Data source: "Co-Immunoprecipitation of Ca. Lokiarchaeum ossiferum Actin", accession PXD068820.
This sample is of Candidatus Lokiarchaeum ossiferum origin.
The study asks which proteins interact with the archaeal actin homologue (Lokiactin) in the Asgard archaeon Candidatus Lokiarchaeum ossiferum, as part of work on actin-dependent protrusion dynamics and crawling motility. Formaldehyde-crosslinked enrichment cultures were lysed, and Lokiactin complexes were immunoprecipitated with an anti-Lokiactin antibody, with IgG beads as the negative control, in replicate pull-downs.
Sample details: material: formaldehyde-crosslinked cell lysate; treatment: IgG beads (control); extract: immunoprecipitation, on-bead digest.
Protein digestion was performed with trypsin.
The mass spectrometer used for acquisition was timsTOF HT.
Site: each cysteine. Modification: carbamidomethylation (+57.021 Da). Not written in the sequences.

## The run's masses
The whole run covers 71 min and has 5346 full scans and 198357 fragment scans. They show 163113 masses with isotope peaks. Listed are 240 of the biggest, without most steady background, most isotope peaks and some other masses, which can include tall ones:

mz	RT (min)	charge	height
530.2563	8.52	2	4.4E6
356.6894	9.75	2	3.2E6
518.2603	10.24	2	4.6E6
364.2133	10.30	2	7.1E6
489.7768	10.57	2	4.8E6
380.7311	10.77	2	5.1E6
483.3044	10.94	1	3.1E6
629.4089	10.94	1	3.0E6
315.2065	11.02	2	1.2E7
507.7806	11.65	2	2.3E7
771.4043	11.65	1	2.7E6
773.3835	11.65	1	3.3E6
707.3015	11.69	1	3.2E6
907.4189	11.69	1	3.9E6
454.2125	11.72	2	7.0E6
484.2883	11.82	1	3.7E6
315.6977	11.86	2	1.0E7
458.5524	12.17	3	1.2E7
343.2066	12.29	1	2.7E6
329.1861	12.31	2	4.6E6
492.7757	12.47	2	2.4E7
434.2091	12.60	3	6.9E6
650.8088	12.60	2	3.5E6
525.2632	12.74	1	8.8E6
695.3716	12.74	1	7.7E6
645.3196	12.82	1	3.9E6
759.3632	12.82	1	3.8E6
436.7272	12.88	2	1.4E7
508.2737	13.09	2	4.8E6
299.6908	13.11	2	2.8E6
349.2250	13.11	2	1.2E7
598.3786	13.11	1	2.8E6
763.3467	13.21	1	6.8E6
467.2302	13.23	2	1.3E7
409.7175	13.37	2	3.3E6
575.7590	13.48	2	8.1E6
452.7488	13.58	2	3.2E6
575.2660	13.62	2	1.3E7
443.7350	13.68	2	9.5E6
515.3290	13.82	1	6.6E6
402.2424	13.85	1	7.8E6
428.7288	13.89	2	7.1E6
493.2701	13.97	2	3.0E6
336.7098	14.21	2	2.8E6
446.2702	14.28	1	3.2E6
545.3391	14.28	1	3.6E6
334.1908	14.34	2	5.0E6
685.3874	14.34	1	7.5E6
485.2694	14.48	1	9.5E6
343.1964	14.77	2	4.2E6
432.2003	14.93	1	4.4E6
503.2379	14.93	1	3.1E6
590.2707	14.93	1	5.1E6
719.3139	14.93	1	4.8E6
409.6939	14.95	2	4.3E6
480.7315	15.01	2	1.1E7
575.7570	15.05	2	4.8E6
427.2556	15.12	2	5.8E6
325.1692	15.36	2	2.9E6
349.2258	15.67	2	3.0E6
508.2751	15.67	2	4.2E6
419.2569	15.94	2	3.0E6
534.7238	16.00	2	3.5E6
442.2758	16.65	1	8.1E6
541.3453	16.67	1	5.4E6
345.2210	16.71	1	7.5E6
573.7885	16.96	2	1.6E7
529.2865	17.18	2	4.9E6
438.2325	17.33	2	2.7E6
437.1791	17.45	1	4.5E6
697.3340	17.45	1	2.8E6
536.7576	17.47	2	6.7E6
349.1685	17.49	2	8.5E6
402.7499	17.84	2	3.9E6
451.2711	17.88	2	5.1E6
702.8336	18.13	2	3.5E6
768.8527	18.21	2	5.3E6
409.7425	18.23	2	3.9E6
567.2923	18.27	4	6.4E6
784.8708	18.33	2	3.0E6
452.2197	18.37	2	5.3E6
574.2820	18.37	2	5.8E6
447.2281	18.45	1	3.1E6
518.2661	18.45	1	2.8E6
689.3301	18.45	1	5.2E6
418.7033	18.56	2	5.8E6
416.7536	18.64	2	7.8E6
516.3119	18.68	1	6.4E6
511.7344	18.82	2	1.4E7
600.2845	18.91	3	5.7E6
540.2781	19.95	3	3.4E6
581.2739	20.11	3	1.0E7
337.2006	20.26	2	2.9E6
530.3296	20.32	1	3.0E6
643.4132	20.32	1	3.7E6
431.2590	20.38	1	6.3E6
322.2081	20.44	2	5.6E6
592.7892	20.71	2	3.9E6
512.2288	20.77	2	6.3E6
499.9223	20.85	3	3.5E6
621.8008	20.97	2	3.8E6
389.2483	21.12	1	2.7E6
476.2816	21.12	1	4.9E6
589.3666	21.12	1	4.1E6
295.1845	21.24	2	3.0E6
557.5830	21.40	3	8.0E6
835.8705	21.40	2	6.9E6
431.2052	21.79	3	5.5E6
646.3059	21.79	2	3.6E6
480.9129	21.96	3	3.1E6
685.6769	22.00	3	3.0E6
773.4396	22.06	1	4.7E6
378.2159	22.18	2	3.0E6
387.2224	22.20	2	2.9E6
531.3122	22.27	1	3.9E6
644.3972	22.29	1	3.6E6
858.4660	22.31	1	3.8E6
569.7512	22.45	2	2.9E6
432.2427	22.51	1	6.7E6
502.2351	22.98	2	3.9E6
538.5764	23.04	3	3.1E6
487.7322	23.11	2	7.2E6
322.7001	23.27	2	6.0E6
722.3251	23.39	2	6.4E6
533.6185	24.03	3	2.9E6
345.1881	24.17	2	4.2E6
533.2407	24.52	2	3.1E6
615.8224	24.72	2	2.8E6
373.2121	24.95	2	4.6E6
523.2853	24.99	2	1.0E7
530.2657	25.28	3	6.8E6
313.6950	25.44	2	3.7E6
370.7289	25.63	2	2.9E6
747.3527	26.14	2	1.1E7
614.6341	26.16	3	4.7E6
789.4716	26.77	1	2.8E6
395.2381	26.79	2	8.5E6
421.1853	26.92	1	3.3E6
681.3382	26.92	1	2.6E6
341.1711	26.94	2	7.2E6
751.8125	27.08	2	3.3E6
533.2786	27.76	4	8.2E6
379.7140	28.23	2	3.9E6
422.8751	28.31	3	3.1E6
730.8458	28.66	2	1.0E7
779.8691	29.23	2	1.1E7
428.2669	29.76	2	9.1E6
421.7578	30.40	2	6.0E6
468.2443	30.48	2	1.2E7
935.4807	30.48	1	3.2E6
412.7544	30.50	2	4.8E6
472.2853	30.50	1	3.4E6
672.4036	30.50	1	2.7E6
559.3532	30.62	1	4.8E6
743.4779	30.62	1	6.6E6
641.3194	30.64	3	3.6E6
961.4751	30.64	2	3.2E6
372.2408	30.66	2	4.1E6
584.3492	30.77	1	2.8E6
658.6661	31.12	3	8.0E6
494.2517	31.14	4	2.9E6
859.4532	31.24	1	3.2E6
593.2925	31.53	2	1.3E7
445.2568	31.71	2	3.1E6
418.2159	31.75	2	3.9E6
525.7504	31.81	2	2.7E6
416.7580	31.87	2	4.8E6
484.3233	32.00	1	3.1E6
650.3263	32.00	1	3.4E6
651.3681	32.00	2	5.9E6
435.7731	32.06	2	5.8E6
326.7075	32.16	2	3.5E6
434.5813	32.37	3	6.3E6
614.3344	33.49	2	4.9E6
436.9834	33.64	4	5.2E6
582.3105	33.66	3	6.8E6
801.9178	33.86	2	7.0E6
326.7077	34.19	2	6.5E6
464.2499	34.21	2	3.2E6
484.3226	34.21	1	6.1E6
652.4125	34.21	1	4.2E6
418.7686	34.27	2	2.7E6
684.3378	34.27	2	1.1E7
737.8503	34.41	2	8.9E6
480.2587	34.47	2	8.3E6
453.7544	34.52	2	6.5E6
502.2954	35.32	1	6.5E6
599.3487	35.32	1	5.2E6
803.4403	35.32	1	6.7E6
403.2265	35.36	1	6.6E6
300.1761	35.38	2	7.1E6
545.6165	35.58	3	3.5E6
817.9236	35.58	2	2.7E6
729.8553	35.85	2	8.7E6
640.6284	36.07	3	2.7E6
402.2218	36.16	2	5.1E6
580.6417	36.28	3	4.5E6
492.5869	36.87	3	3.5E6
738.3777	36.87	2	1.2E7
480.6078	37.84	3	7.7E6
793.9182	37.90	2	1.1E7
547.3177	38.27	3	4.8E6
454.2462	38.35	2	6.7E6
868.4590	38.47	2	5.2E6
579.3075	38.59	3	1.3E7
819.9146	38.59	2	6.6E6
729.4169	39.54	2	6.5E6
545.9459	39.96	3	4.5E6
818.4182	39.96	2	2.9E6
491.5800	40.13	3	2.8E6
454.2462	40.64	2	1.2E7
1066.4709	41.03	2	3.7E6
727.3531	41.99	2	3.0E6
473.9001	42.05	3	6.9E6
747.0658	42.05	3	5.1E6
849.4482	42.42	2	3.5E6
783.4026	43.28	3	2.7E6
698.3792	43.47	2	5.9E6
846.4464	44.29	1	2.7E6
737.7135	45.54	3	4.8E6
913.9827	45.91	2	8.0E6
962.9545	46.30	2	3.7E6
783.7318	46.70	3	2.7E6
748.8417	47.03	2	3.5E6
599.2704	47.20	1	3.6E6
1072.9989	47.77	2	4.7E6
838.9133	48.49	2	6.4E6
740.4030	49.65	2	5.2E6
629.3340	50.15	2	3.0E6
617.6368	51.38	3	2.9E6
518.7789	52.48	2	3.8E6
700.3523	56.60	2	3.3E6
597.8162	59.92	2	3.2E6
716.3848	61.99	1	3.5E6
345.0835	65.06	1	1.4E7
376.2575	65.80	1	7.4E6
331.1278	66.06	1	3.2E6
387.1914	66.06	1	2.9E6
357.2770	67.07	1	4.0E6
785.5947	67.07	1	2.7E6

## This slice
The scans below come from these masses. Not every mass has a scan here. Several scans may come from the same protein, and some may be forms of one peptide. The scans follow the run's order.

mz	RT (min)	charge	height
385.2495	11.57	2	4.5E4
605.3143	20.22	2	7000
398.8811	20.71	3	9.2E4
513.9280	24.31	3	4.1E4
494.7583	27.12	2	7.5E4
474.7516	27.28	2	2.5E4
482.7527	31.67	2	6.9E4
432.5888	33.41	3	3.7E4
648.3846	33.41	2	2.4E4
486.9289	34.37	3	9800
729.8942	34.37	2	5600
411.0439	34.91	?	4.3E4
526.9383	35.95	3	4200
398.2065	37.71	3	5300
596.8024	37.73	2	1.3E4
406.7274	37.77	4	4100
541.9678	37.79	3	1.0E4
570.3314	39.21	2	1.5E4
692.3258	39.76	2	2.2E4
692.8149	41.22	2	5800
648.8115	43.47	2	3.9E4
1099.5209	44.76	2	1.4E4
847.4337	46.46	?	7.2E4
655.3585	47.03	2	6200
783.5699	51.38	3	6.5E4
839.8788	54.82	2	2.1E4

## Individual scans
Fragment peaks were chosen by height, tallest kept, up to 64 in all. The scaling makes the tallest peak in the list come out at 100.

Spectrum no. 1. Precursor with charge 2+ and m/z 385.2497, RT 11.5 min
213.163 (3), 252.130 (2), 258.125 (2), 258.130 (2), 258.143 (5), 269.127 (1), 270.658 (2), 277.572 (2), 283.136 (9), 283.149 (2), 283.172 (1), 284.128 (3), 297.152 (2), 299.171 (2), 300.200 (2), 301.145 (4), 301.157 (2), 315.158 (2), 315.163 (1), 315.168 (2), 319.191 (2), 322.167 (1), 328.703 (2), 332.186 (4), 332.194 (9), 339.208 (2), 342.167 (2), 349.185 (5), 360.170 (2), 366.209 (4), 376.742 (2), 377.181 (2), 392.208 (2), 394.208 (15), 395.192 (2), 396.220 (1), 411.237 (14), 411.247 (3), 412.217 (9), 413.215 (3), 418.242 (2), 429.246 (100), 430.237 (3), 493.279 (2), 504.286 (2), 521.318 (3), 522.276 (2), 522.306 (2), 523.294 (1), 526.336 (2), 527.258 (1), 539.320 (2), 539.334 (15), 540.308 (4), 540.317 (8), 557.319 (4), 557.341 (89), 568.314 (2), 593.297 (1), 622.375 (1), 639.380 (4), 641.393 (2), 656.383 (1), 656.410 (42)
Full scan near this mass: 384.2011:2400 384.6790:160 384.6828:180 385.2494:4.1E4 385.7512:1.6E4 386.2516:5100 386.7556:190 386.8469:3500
Assignments: y3 = 332.194, y4 = 429.246, y5 = 557.341, y6 = 656.410, b2 = 213.163, y2-17 = 258.143, y3-17 = 315.168, y4-18 = 411.237, y4-17 = 412.217, y5-17 = 540.317, y5-17^2 = 270.658, y6-17 = 639.380, prec-17^2 = 376.742
Candidate: LVKPGQK
Confidence in the match: 98%

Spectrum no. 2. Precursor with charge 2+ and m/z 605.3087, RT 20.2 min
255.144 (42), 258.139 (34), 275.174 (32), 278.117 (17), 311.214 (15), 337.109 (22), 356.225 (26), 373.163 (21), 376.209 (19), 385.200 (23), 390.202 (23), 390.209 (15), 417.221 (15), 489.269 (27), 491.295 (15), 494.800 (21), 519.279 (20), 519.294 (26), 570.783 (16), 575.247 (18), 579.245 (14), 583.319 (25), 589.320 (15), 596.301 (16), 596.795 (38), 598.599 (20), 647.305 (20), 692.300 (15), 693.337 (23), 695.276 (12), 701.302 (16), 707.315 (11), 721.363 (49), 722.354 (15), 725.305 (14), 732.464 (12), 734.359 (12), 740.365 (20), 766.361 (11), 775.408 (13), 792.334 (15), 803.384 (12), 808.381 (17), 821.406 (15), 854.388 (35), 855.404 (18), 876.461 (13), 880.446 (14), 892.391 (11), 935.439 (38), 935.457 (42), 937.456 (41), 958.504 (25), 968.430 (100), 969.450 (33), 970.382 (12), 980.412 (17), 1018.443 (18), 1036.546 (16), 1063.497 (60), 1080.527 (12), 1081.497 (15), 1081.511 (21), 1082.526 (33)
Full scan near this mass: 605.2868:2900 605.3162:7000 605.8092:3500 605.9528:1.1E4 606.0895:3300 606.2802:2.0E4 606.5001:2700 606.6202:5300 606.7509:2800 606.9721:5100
Assignments: y2 = 275.174, y3 = 390.202, y4 = 489.269, y7 = 854.388, y8 = 968.430, y9 = 1081.511, b3 = 356.225, b4 = 519.294, b6 = 721.363, b8 = 935.439, b9 = 1063.497, b7-17 = 803.384, a4 = 491.295, prec-18^2 = 596.301, prec-17^2 = 596.795
Candidate: KLNYSDVDQK
Confidence in the match: 99%

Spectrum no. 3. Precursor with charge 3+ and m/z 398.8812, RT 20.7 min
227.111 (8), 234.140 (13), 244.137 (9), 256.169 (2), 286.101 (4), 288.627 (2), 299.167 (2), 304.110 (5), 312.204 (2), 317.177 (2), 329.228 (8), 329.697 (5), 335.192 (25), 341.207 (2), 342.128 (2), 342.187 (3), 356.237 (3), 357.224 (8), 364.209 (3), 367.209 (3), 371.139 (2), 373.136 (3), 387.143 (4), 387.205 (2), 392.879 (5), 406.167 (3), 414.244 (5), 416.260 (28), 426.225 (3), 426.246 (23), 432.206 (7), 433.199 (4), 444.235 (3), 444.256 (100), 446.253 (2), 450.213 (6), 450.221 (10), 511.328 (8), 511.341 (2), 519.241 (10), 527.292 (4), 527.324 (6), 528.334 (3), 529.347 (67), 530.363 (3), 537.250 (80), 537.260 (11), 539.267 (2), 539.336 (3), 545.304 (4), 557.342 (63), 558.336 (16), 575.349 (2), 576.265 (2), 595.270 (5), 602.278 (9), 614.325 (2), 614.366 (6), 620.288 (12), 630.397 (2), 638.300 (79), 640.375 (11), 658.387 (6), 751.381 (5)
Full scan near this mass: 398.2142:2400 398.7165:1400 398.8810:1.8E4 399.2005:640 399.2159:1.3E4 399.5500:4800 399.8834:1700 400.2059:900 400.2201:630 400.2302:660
Assignments: y3 = 335.192, y4 = 450.221, y5 = 537.250, y6 = 638.300, y7 = 751.381, b2 = 244.137, b3 = 357.224, b4 = 444.256, b5 = 557.342, b6 = 658.387, b6^2 = 329.697, y3-18 = 317.177, y4-18 = 432.206, y5-18 = 519.241, y6-18 = 620.288, y10-18^2 = 545.304, b2-17 = 227.111, b4-18 = 426.246, b6-18 = 640.375, b7-18^2 = 364.209, a3 = 329.228, a4 = 416.260, a5 = 529.347, prec-18^3 = 392.879
Candidate: SRISITSDTSK
Confidence in the match: 75%

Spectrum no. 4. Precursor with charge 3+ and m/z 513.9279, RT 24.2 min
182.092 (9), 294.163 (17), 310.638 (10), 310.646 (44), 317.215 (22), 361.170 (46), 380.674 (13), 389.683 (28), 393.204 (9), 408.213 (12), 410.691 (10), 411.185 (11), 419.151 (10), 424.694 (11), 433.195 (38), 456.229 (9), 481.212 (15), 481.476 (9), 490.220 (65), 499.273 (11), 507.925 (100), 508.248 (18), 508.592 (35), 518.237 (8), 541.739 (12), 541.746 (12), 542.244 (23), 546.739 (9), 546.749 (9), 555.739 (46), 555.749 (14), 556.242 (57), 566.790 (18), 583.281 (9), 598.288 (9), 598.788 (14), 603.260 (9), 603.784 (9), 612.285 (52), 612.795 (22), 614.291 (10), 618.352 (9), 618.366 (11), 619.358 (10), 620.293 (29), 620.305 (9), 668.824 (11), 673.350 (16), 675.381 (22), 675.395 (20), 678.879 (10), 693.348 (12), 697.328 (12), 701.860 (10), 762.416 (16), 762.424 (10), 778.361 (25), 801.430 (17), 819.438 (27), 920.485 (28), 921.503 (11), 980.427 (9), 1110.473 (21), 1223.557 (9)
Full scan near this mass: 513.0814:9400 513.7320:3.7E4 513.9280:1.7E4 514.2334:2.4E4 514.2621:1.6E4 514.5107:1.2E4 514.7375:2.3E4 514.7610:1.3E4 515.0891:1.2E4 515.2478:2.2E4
Assignments: y3 = 317.215, y6 = 618.366, y7 = 675.381, y8 = 762.416, y9 = 819.438, y10 = 920.485, y12^2 = 566.790, y14^2 = 701.860, b2 = 294.163, b3 = 408.213, b5 = 620.293, b5^2 = 310.646, b6^2 = 361.170, b7 = 778.361, b7^2 = 389.683, b8^2 = 433.195, b10^2 = 490.220, b11 = 1110.473, b11^2 = 555.739, b12 = 1223.557, b12^2 = 612.285, b13^2 = 668.824, b14^2 = 697.328, y9-18 = 801.430, y14-17^2 = 693.348, b5-17 = 603.260, b7-18^2 = 380.674, b8-17^2 = 424.694, b10-18^2 = 481.212, b11-18^2 = 546.739, prec-18^3 = 507.925, prec-17^3 = 508.248, b11^2 13C = 556.242
Candidate: HRNPDTGSGGMLLGK
Confidence in the match: 99%

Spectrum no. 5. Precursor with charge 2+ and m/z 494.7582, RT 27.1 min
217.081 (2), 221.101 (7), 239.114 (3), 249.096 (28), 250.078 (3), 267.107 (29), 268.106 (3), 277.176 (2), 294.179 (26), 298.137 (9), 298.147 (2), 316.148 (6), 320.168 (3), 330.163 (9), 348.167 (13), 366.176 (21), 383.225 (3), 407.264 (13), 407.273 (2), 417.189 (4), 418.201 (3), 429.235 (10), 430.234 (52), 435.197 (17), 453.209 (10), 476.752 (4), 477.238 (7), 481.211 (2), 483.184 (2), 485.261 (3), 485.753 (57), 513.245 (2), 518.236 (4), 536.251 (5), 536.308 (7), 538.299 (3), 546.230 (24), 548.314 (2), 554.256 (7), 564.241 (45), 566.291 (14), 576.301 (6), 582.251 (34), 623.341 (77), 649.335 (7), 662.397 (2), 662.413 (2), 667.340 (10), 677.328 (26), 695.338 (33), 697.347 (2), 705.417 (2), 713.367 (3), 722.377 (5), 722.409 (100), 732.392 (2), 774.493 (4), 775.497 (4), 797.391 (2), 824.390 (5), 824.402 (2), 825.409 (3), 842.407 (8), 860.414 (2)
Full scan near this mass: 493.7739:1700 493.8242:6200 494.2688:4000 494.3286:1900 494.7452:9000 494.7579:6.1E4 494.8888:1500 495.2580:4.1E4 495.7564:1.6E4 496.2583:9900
Assignments: y2 = 294.179, y3 = 407.264, y4 = 536.308, b3 = 316.148, b4 = 453.209, b5 = 582.251, b6 = 695.338, b6^2 = 348.167, b7 = 842.407, b3-18 = 298.137, b4-18 = 435.197, b5-18 = 564.241, b6-18 = 677.328, b7-18 = 824.390, a5 = 554.256, a6 = 667.340, prec-18^2 = 485.753
Candidate: DISHEIFK
Confidence in the match: 90%

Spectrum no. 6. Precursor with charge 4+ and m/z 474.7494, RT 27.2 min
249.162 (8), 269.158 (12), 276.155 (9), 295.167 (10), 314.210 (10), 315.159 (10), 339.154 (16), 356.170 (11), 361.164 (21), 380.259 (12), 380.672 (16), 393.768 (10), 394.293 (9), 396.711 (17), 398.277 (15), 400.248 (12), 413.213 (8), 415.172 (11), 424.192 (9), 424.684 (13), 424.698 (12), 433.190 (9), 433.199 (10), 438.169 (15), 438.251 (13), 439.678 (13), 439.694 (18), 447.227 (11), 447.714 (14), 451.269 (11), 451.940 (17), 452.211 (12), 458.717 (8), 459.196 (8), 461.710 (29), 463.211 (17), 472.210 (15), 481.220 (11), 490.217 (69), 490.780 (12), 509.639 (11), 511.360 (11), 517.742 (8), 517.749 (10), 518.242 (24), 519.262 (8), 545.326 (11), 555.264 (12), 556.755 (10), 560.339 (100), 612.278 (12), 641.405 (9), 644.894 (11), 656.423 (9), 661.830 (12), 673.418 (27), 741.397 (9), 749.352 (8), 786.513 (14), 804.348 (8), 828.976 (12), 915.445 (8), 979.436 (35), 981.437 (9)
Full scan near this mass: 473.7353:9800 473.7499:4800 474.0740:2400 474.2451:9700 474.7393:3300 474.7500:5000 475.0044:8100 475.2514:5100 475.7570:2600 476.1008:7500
Relative to scan 4, this peptide measures about 356.21 Da heavier. Recurring here: that scan's b8^2, b10^2 and b12^2. Moved by the same mass: scan 4's y3 to 673.418 (y6 here).
Assignments: y2 = 276.155, y5 = 560.339, y6 = 673.418, y7 = 786.513, b8^2 = 433.199, b9^2 = 461.710, b10 = 979.436, b10^2 = 490.217, b12^2 = 612.278, b7-18^2 = 380.672, b8-18^2 = 424.192, b8-17^2 = 424.684, b10-18^2 = 481.220, internal-LGKV = 398.277
Candidate: HRNPDTGSGGMLLGKVEK
Confidence in the match: 90%

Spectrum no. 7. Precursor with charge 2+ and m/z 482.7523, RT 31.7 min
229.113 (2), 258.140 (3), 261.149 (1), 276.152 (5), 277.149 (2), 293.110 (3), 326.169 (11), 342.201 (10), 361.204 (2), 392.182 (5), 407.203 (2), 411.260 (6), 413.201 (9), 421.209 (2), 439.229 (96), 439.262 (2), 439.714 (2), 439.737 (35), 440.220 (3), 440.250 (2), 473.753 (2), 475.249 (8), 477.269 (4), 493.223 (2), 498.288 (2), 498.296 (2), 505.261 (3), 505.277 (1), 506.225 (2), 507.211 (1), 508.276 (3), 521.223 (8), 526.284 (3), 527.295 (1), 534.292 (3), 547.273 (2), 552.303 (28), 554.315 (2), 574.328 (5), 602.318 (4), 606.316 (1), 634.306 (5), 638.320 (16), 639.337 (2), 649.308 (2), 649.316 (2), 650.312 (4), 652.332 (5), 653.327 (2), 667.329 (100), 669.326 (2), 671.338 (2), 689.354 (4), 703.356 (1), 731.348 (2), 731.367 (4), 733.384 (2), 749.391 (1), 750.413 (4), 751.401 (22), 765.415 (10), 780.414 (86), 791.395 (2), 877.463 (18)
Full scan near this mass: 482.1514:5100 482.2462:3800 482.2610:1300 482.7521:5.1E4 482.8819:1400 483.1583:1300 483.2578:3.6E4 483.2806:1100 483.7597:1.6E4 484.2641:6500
Assignments: y2 = 276.152, y4 = 552.303, y5 = 667.329, y6 = 780.414, y7 = 877.463, y7^2 = 439.229, b4 = 413.201, b5 = 526.284, b6 = 689.354, y2-18 = 258.140, y3-18 = 421.209, y4-18 = 534.292, y5-18 = 649.316, y5-17 = 650.312, b5-18 = 508.276, b6-18 = 671.338, a5 = 498.288, prec-18^2 = 473.753, internal-YE = 293.110, internal-PID = 326.169, internal-IDI = 342.201, internal-DIY = 392.182, internal-IDIY = 505.261, internal-DIYE = 521.223, internal-PIDIY = 602.318
Candidate: SPIDIYEK
Confidence in the match: 99%

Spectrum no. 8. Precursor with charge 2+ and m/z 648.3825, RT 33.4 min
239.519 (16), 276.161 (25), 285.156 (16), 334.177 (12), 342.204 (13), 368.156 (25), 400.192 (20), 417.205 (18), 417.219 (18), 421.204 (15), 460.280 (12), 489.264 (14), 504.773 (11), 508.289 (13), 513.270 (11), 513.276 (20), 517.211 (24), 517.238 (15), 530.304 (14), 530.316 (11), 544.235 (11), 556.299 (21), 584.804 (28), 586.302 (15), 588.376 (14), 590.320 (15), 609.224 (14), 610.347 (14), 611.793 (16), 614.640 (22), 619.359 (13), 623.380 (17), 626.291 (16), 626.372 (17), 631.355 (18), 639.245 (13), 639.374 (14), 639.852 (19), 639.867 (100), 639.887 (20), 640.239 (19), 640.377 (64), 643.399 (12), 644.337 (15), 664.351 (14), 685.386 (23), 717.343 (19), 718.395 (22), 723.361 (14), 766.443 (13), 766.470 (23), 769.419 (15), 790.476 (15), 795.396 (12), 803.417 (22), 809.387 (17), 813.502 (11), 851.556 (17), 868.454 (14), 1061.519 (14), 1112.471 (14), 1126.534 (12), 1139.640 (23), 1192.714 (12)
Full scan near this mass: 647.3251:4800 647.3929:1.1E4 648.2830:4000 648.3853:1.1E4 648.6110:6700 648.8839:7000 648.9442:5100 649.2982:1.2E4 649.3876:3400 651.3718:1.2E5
Assignments: y4 = 417.219, y5 = 530.304, y6 = 643.399, y8 = 813.502, y12 = 1139.640, b8 = 766.470, y4-17 = 400.192, y5-17 = 513.276, y6-17 = 626.372, b10-17^2 = 460.280, prec-18^2 = 639.374, prec-17^2 = 639.867, internal-LGN = 285.156
Candidate: RAGPTGLILGNAR
Confidence in the match: 90%

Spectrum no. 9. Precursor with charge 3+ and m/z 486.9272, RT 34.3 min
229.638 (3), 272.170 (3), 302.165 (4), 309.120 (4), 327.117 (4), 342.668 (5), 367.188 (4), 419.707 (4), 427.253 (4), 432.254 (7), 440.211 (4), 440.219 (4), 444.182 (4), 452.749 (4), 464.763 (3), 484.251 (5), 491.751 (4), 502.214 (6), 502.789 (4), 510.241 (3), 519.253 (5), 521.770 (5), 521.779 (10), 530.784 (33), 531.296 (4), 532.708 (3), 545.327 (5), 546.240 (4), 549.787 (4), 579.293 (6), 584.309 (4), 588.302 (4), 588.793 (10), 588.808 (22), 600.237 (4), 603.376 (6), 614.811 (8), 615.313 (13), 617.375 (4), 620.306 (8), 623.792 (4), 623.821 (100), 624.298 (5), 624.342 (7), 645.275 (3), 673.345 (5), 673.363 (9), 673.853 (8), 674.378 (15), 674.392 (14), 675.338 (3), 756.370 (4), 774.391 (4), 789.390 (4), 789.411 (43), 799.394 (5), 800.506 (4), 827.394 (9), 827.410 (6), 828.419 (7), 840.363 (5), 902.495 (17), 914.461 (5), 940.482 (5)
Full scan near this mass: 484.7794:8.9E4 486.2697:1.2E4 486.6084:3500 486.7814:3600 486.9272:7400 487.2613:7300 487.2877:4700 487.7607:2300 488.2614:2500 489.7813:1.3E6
Assignments: y3 = 432.254, y5 = 674.378, y6 = 789.411, y7 = 902.495, y9^2 = 530.784, y10^2 = 588.302, y11^2 = 623.821, y12^2 = 673.345, b9 = 914.461, y9-18^2 = 521.779, y10-18^2 = 579.293, y11-18^2 = 614.811, y11-17^2 = 615.313
Candidate: LVADGTIDELREK
Confidence in the match: 99%

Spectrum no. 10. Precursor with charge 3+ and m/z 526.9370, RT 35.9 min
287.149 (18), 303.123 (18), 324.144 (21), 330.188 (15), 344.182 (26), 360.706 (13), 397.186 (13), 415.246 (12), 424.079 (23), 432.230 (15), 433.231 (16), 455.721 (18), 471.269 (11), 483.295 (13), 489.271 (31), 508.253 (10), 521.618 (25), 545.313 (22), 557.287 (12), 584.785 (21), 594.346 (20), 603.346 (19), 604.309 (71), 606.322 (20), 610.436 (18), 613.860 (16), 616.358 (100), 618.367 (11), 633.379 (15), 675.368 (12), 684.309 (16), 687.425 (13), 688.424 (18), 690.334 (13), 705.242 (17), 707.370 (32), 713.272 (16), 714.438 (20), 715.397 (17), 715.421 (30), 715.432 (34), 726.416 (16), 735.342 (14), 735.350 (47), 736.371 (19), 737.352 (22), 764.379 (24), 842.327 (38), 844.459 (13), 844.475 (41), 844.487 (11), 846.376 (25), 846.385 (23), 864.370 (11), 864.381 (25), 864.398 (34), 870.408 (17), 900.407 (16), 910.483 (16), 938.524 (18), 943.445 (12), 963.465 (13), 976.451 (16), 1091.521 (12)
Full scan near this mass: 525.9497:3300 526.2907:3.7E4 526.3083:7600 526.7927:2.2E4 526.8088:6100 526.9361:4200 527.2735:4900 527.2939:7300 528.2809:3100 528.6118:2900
Assignments: y4 = 489.271, y5 = 604.309, y6 = 735.342, y7 = 864.381, y8 = 963.465, b3 = 432.230, b4 = 545.313, b5 = 616.358, b6 = 715.421, b7 = 844.475, y4-18 = 471.269, y7-18 = 846.376, y12-18^2 = 707.370, b2-17 = 287.149, a6 = 687.425
Candidate: FRQLAVEMDNTVR
Confidence in the match: 99%

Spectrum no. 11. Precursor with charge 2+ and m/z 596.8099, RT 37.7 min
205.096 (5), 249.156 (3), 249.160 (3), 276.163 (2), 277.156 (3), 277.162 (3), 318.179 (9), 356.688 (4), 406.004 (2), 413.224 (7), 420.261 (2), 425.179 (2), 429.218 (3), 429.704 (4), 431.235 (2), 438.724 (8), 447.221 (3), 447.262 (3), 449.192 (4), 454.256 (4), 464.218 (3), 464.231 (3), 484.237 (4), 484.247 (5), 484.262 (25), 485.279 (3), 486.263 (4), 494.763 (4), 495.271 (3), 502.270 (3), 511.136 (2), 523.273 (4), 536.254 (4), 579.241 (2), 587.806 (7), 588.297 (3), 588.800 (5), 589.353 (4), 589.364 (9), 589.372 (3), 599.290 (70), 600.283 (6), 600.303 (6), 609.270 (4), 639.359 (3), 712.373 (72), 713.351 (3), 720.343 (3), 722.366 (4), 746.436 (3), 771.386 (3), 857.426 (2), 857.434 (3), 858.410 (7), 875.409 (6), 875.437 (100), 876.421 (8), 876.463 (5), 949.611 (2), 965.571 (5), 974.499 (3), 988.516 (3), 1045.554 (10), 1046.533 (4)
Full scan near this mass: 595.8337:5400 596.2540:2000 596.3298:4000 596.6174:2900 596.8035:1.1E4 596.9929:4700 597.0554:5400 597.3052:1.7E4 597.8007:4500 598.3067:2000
Assignments: y2 = 276.163, y3 = 413.224, y4 = 484.262, y5 = 599.290, y6 = 712.373, y6^2 = 356.688, y7 = 875.437, y8 = 988.516, y8^2 = 494.763, y9^2 = 523.273, b2 = 205.096, b3 = 318.179, y7-18 = 857.426, y7-17 = 858.410, y7-18^2 = 429.218, y7-17^2 = 429.704, prec-18^2 = 587.806, prec-17^2 = 588.297, internal-IY-28 = 249.160, internal-IY = 277.156, internal-DAHT = 425.179, internal-GIYI = 447.262, prec-17^2 13C = 588.800
Candidate: FGIYIDAHTR
Confidence in the match: 99%

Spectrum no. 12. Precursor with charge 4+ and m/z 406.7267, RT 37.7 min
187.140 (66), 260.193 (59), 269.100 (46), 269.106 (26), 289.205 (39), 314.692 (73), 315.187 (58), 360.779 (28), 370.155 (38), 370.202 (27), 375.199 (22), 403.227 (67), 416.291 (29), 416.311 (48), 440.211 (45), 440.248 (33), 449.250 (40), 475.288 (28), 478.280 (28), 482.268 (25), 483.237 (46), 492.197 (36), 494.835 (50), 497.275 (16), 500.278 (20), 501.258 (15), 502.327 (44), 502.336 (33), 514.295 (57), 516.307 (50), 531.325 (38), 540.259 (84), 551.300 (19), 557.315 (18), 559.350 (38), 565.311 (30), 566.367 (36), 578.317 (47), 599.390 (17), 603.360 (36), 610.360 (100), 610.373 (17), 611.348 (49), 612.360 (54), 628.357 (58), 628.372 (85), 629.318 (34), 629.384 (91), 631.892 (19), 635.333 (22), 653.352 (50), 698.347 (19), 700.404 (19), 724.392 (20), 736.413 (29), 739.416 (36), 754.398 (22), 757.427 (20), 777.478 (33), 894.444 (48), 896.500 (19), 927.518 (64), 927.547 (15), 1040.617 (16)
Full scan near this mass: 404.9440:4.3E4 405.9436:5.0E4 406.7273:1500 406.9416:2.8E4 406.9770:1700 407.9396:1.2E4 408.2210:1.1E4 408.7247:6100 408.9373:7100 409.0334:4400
Assignments: y2 = 260.193, y3 = 416.291, y4 = 531.325, y5 = 628.372, y5^2 = 314.692, y6 = 757.427, y8 = 927.518, y9 = 1040.617, b4 = 483.237, b7 = 754.398, y4-17 = 514.295, y5-18 = 610.373, y5-17 = 611.348, y6-18 = 739.416, y6-18^2 = 370.202, internal-MHT = 370.155, internal-PDRL = 482.268
Candidate: TIMHTIGLEPDRLK
Confidence in the match: 99%

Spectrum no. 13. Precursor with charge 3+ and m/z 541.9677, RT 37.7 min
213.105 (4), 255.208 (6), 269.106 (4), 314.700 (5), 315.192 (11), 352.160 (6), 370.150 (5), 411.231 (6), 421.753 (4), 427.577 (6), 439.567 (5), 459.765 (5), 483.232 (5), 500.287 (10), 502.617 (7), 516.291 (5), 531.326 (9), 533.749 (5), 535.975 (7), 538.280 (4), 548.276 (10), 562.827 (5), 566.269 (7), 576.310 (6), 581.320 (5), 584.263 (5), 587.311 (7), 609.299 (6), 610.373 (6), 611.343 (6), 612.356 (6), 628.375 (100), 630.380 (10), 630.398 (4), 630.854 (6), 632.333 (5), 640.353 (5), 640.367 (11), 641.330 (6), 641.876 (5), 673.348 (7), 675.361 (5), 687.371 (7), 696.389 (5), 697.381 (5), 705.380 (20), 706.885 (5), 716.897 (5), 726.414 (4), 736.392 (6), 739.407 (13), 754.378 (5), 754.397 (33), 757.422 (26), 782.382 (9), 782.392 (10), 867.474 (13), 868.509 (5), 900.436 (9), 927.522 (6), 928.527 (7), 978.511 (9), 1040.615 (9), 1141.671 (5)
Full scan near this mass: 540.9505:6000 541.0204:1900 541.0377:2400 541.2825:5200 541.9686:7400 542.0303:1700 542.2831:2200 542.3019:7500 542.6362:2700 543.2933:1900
Same neutral mass as scan 12, at another charge and at about the same time. Recurring here: that scan's b4, b7, y4, y5, y6, y8 and y9.
Assignments: y4 = 531.326, y5 = 628.375, y6 = 757.422, y8 = 927.522, y9 = 1040.615, y10 = 1141.671, y12^2 = 705.380, b4 = 483.232, b6 = 697.381, b7 = 754.397, b8 = 867.474, b13^2 = 739.407, y5-18 = 610.373, y5-17 = 611.343, y10-17^2 = 562.827, y11-18^2 = 630.854, y12-18^2 = 696.389, b5-18 = 566.269, b7-18 = 736.392, b9-18 = 978.511, b10-18^2 = 538.280, prec-18^3 = 535.975, internal-MH = 269.106
Candidate: TIMHTIGLEPDRLK
Confidence in the match: 99%

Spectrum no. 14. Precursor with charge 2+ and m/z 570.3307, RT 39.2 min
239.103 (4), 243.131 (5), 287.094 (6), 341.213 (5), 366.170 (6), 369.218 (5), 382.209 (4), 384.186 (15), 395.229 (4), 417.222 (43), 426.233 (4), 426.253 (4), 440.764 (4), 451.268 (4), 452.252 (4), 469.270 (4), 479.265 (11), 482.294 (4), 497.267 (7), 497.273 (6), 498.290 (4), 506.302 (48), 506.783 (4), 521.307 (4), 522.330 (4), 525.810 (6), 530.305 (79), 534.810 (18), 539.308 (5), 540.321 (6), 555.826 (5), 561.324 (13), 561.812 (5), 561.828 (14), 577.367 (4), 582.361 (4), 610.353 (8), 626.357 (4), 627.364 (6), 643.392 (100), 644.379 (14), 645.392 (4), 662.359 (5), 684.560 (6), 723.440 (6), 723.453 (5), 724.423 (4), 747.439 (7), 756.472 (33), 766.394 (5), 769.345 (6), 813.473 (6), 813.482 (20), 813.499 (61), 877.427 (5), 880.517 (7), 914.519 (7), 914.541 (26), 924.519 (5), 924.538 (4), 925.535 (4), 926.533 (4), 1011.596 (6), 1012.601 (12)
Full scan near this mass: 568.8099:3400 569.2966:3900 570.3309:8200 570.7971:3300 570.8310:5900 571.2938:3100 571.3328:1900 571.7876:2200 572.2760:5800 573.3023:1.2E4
Compared with scan 8, the neutral mass is about 156.10 Da lighter. The peaks in common include that scan's y4, y5, y6 and y8. Shifted by that mass: that scan's b8 to 610.353 (b7 here).
Assignments: y4 = 417.222, y5 = 530.305, y6 = 643.392, y7 = 756.472, y8 = 813.499, y9 = 914.541, y10 = 1011.596, y10^2 = 506.302, y11^2 = 534.810, b5 = 384.186, b6 = 497.273, b7 = 610.353, b8 = 723.440, y6-17 = 626.357, y11-18^2 = 525.810, b6-18 = 479.265, a7 = 582.361, prec-18^2 = 561.324, prec-17^2 = 561.812, prec-18^2 13C = 561.828
Candidate: AGPTGLILGNAR
Confidence in the match: 99%

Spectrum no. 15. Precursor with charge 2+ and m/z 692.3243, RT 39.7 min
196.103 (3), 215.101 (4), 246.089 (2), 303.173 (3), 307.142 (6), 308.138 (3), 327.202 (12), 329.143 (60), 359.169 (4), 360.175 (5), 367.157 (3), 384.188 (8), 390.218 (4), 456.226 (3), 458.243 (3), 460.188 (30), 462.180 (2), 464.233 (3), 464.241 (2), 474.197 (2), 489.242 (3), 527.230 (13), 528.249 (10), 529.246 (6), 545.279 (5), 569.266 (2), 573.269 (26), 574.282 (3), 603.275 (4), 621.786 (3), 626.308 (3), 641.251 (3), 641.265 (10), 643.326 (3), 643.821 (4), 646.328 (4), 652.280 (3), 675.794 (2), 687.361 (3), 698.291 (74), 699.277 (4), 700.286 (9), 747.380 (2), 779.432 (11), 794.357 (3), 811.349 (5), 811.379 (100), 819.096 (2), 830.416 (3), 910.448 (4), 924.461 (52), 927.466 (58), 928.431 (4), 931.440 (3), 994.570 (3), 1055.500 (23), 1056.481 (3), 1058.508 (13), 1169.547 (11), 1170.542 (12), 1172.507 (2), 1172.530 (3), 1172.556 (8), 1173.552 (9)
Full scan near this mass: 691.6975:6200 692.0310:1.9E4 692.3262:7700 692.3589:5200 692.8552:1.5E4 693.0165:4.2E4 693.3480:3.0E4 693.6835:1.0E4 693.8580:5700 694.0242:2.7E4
Assignments: y2 = 307.142, y4 = 527.230, y5 = 641.265, y6 = 698.291, y7 = 811.379, y8 = 924.461, y9 = 1055.500, y9^2 = 528.249, y10 = 1169.547, b2 = 215.101, b3 = 329.143, b4 = 460.188, b5 = 573.269, y7-17 = 794.357, y11-17^2 = 626.308, a5 = 545.279, internal-NM = 246.089, internal-VNMI = 458.243, y10 13C = 1170.542
Candidate: DVNMIIGNGYCK
Confidence in the match: 99%

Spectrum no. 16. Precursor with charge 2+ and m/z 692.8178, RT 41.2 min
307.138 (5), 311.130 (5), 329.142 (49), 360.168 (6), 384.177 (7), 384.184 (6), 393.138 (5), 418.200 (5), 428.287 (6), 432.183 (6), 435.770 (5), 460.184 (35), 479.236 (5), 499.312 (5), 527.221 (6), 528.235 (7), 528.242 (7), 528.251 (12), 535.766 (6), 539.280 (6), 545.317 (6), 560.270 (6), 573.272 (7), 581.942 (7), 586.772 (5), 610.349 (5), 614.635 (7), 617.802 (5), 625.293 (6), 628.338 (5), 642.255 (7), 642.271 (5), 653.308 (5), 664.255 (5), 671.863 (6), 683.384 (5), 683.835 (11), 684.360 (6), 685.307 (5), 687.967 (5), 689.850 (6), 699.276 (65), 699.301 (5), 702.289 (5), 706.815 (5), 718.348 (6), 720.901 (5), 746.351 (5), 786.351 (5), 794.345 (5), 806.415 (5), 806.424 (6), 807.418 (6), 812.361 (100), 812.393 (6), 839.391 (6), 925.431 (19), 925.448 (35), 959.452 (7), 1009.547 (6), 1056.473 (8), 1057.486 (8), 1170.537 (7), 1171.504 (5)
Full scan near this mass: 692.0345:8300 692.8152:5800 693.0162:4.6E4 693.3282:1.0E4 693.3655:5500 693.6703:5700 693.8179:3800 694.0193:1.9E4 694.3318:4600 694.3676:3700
Against scan 15, this peptide measures about 0.99 Da heavier. The peaks in common include that scan's b3, b4, b5, y2 and y4. Moved by the same mass: scan 15's y5 to 642.255, y6 to 699.276, y7 to 812.361, y8 to 925.448, y9 to 1056.473.
Assignments: y2 = 307.138, y4 = 527.221, y5 = 642.255, y6 = 699.276, y7 = 812.361, y8 = 925.448, y9 = 1056.473, y10 = 1170.537, b3 = 329.142, b4 = 460.184, b5 = 573.272, b3-18 = 311.130, internal-GN(+0.98)GY = 393.138, y9 13C = 1057.486
Candidate: DVNMIIGN(+0.98)GYCK
Confidence in the match: 98%

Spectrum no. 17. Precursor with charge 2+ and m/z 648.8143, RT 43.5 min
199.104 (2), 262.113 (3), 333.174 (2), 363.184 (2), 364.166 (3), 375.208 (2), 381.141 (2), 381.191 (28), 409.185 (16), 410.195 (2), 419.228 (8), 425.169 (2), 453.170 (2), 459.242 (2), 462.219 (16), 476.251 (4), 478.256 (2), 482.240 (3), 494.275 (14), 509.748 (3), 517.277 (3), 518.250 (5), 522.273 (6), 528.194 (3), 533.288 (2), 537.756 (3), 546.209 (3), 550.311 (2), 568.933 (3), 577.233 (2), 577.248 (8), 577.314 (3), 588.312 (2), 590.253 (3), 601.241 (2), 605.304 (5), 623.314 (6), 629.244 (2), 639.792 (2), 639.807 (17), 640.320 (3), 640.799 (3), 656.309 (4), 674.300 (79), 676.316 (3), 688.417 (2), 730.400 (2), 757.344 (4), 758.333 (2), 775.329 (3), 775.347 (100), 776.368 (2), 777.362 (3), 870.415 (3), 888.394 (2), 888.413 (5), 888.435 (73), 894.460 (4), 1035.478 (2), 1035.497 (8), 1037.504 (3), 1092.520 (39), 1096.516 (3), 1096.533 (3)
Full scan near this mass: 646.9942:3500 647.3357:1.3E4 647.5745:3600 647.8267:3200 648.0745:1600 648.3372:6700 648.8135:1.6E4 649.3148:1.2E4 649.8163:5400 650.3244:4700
Assignments: y3 = 333.174, y4 = 462.219, y5 = 577.248, y6 = 674.300, y7 = 775.347, y8 = 888.435, y9 = 1035.497, y9^2 = 518.250, y10 = 1092.520, b4 = 409.185, b5 = 522.273, b6 = 623.314, y7-18 = 757.344, y7-17 = 758.333, y8-18 = 870.415, y9-17^2 = 509.748, y10-18^2 = 537.756, b6-18 = 605.304, a4 = 381.191, a5 = 494.275, prec-18^2 = 639.807, internal-GFIT = 419.228, internal-PDEGE = 528.194
Candidate: GFGFITPDEGEK
Confidence in the match: 99%

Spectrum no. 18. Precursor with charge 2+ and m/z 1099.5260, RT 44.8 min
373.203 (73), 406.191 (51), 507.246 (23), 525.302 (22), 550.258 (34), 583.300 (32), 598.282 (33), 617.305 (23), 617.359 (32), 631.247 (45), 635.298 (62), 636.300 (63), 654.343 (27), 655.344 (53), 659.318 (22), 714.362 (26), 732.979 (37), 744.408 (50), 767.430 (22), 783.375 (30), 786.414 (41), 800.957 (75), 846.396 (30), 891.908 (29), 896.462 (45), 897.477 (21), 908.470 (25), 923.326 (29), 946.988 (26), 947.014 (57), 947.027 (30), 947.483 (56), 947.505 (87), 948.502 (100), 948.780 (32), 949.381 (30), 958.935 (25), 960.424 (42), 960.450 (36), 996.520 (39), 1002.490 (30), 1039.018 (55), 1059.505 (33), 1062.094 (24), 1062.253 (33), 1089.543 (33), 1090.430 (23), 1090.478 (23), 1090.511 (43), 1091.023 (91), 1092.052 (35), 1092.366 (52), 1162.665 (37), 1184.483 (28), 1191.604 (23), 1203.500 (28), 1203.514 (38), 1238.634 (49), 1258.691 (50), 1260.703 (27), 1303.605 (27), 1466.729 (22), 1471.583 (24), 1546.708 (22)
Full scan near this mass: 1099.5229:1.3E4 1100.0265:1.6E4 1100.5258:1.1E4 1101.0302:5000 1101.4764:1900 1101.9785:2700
Assignments: y3 = 373.203, y8 = 960.424, y10 = 1203.500, y17^2 = 958.935, b7 = 654.343, b8 = 767.430, b9 = 896.462, b12 = 1238.634, b14 = 1466.729, prec-18^2 = 1090.511, prec-17^2 = 1091.023
Candidate: APISGEVIEVNEDLDDEPEK
Confidence in the match: 90%

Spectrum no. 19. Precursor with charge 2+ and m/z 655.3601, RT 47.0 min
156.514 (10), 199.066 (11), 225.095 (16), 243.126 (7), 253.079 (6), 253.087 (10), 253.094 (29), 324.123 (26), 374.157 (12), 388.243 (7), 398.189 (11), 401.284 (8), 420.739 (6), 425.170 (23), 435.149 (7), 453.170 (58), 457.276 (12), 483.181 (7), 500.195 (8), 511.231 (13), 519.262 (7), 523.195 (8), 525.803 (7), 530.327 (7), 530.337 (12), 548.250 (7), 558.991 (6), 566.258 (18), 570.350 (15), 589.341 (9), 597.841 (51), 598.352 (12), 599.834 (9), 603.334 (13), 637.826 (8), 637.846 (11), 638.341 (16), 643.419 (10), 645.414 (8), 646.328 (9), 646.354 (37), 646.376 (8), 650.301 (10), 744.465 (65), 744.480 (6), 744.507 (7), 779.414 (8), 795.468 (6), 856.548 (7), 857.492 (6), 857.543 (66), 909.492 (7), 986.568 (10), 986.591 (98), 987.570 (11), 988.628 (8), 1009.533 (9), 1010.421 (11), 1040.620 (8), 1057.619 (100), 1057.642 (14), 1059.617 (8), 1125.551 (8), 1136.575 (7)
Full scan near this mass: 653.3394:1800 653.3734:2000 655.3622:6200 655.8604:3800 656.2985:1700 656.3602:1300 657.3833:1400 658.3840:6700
Assignments: y3 = 401.284, y4 = 530.327, y5 = 643.419, y6 = 744.465, y7 = 857.543, y8 = 986.591, y9 = 1057.619, y10^2 = 597.841, b2 = 253.094, b4 = 453.170, b5 = 566.258, y10-17^2 = 589.341, b5-18 = 548.250, a2 = 225.095, prec-18^2 = 646.354
Candidate: DHAEITLEILR
Confidence in the match: 99%

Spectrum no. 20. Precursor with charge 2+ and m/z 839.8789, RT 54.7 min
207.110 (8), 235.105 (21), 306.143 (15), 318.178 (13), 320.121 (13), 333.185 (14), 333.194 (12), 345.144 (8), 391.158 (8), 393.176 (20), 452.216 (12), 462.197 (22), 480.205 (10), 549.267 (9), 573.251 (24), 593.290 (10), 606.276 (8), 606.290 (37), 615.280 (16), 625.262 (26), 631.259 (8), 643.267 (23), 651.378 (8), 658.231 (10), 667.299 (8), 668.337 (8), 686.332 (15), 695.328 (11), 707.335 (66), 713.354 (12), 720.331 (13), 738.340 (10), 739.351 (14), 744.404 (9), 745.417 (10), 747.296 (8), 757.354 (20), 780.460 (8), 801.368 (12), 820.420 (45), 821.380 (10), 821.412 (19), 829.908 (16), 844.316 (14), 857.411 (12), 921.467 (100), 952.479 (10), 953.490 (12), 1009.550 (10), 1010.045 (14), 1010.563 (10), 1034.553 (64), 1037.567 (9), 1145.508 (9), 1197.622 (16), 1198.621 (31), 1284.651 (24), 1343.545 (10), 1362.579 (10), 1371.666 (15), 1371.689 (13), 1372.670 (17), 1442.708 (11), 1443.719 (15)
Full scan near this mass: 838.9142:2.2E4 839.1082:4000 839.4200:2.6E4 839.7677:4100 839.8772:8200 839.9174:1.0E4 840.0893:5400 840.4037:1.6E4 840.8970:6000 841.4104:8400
Assignments: y2 = 318.178, b6 = 573.251, b7 = 686.332, b8 = 801.368, b11 = 1145.508, b7-18 = 668.337, b13-18 = 1343.545
Candidate: GIDATDLDSEQESWL
Confidence in the match: 90%

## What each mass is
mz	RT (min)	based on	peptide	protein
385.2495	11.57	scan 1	LVKPGQK	L-erythro-3,5-diaminohexanoate dehydrogenase N-terminal domain-containing protein (A0ABY6HUP6)
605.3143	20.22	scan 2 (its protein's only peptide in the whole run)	KLNYSDVDQK	Uncharacterized protein (A0ABY6HXM0) (rests on one peptide)
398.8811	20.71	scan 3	SRISITSDTSK (uncertain)	-
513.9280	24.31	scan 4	HRNPDTGSGGMLLGK	L-erythro-3,5-diaminohexanoate dehydrogenase N-terminal domain-containing protein (A0ABY6HUP6)
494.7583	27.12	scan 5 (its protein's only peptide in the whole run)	DISHEIFK	GTP-binding protein (A0ABY6HXV4) (rests on one peptide)
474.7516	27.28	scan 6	HRNPDTGSGGMLLGKVEK	L-erythro-3,5-diaminohexanoate dehydrogenase N-terminal domain-containing protein (A0ABY6HUP6)
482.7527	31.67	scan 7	SPIDIYEK	L-erythro-3,5-diaminohexanoate dehydrogenase N-terminal domain-containing protein (A0ABY6HUP6)
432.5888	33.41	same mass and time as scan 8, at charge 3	RAGPTGLILGNAR	L-erythro-3,5-diaminohexanoate dehydrogenase N-terminal domain-containing protein (A0ABY6HUP6)
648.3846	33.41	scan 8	RAGPTGLILGNAR	L-erythro-3,5-diaminohexanoate dehydrogenase N-terminal domain-containing protein (A0ABY6HUP6)
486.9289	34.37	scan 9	LVADGTIDELREK	Trehalose/maltose import ATP-binding protein MalK (A0ABY6HQ13)
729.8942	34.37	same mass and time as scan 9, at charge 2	LVADGTIDELREK	Trehalose/maltose import ATP-binding protein MalK (A0ABY6HQ13)
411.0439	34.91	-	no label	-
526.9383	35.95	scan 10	FRQLAVEMDNTVR	F420-non-reducing hydrogenase iron-sulfur subunit D domain-containing protein (A0ABY6I0I7)
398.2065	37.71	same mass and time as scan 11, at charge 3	FGIYIDAHTR	Response regulator (A0ABY6HN35)
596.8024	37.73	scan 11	FGIYIDAHTR	Response regulator (A0ABY6HN35)
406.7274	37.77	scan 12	TIMHTIGLEPDRLK	F420-non-reducing hydrogenase iron-sulfur subunit D domain-containing protein (A0ABY6I0I7)
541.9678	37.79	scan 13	TIMHTIGLEPDRLK	F420-non-reducing hydrogenase iron-sulfur subunit D domain-containing protein (A0ABY6I0I7)
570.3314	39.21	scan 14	AGPTGLILGNAR	L-erythro-3,5-diaminohexanoate dehydrogenase N-terminal domain-containing protein (A0ABY6HUP6)
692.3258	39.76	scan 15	DVNMIIGNGYCK	L-erythro-3,5-diaminohexanoate dehydrogenase N-terminal domain-containing protein (A0ABY6HUP6)
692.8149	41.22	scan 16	DVNMIIGN(+0.98)GYCK	L-erythro-3,5-diaminohexanoate dehydrogenase N-terminal domain-containing protein (A0ABY6HUP6)
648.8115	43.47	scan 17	GFGFITPDEGEK	CSD domain-containing protein (A0ABY6HNC1)
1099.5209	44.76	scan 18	APISGEVIEVNEDLDDEPEK	gcvH
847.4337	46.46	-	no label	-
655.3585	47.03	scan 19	DHAEITLEILR	L-erythro-3,5-diaminohexanoate dehydrogenase N-terminal domain-containing protein (A0ABY6HUP6)
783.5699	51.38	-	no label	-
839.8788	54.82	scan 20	GIDATDLDSEQESWL	Response regulator (A0ABY6HN35)

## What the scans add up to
- Scans 1, 4, 6, 7, 8, 14, 15, 16 and 19: 8 peptides of L-erythro-3,5-diaminohexanoate dehydrogenase N-terminal domain-containing protein (NEF87_002591, A0ABY6HUP6). These scans cover residues 80-97, 182-188, 209-221, 245-252 and 310-332 of its 346 residues.
- Scans 10, 12 and 13: 2 peptides of F420-non-reducing hydrogenase iron-sulfur subunit D domain-containing protein (NEF87_004619, A0ABY6I0I7). These scans cover residues 16-29 and 41-53 of its 81 residues.
- Scans 11 and 20: 2 peptides of Response regulator (NEF87_001210, A0ABY6HN35). These scans cover residues 95-104 and 138-152 of its 152 residues.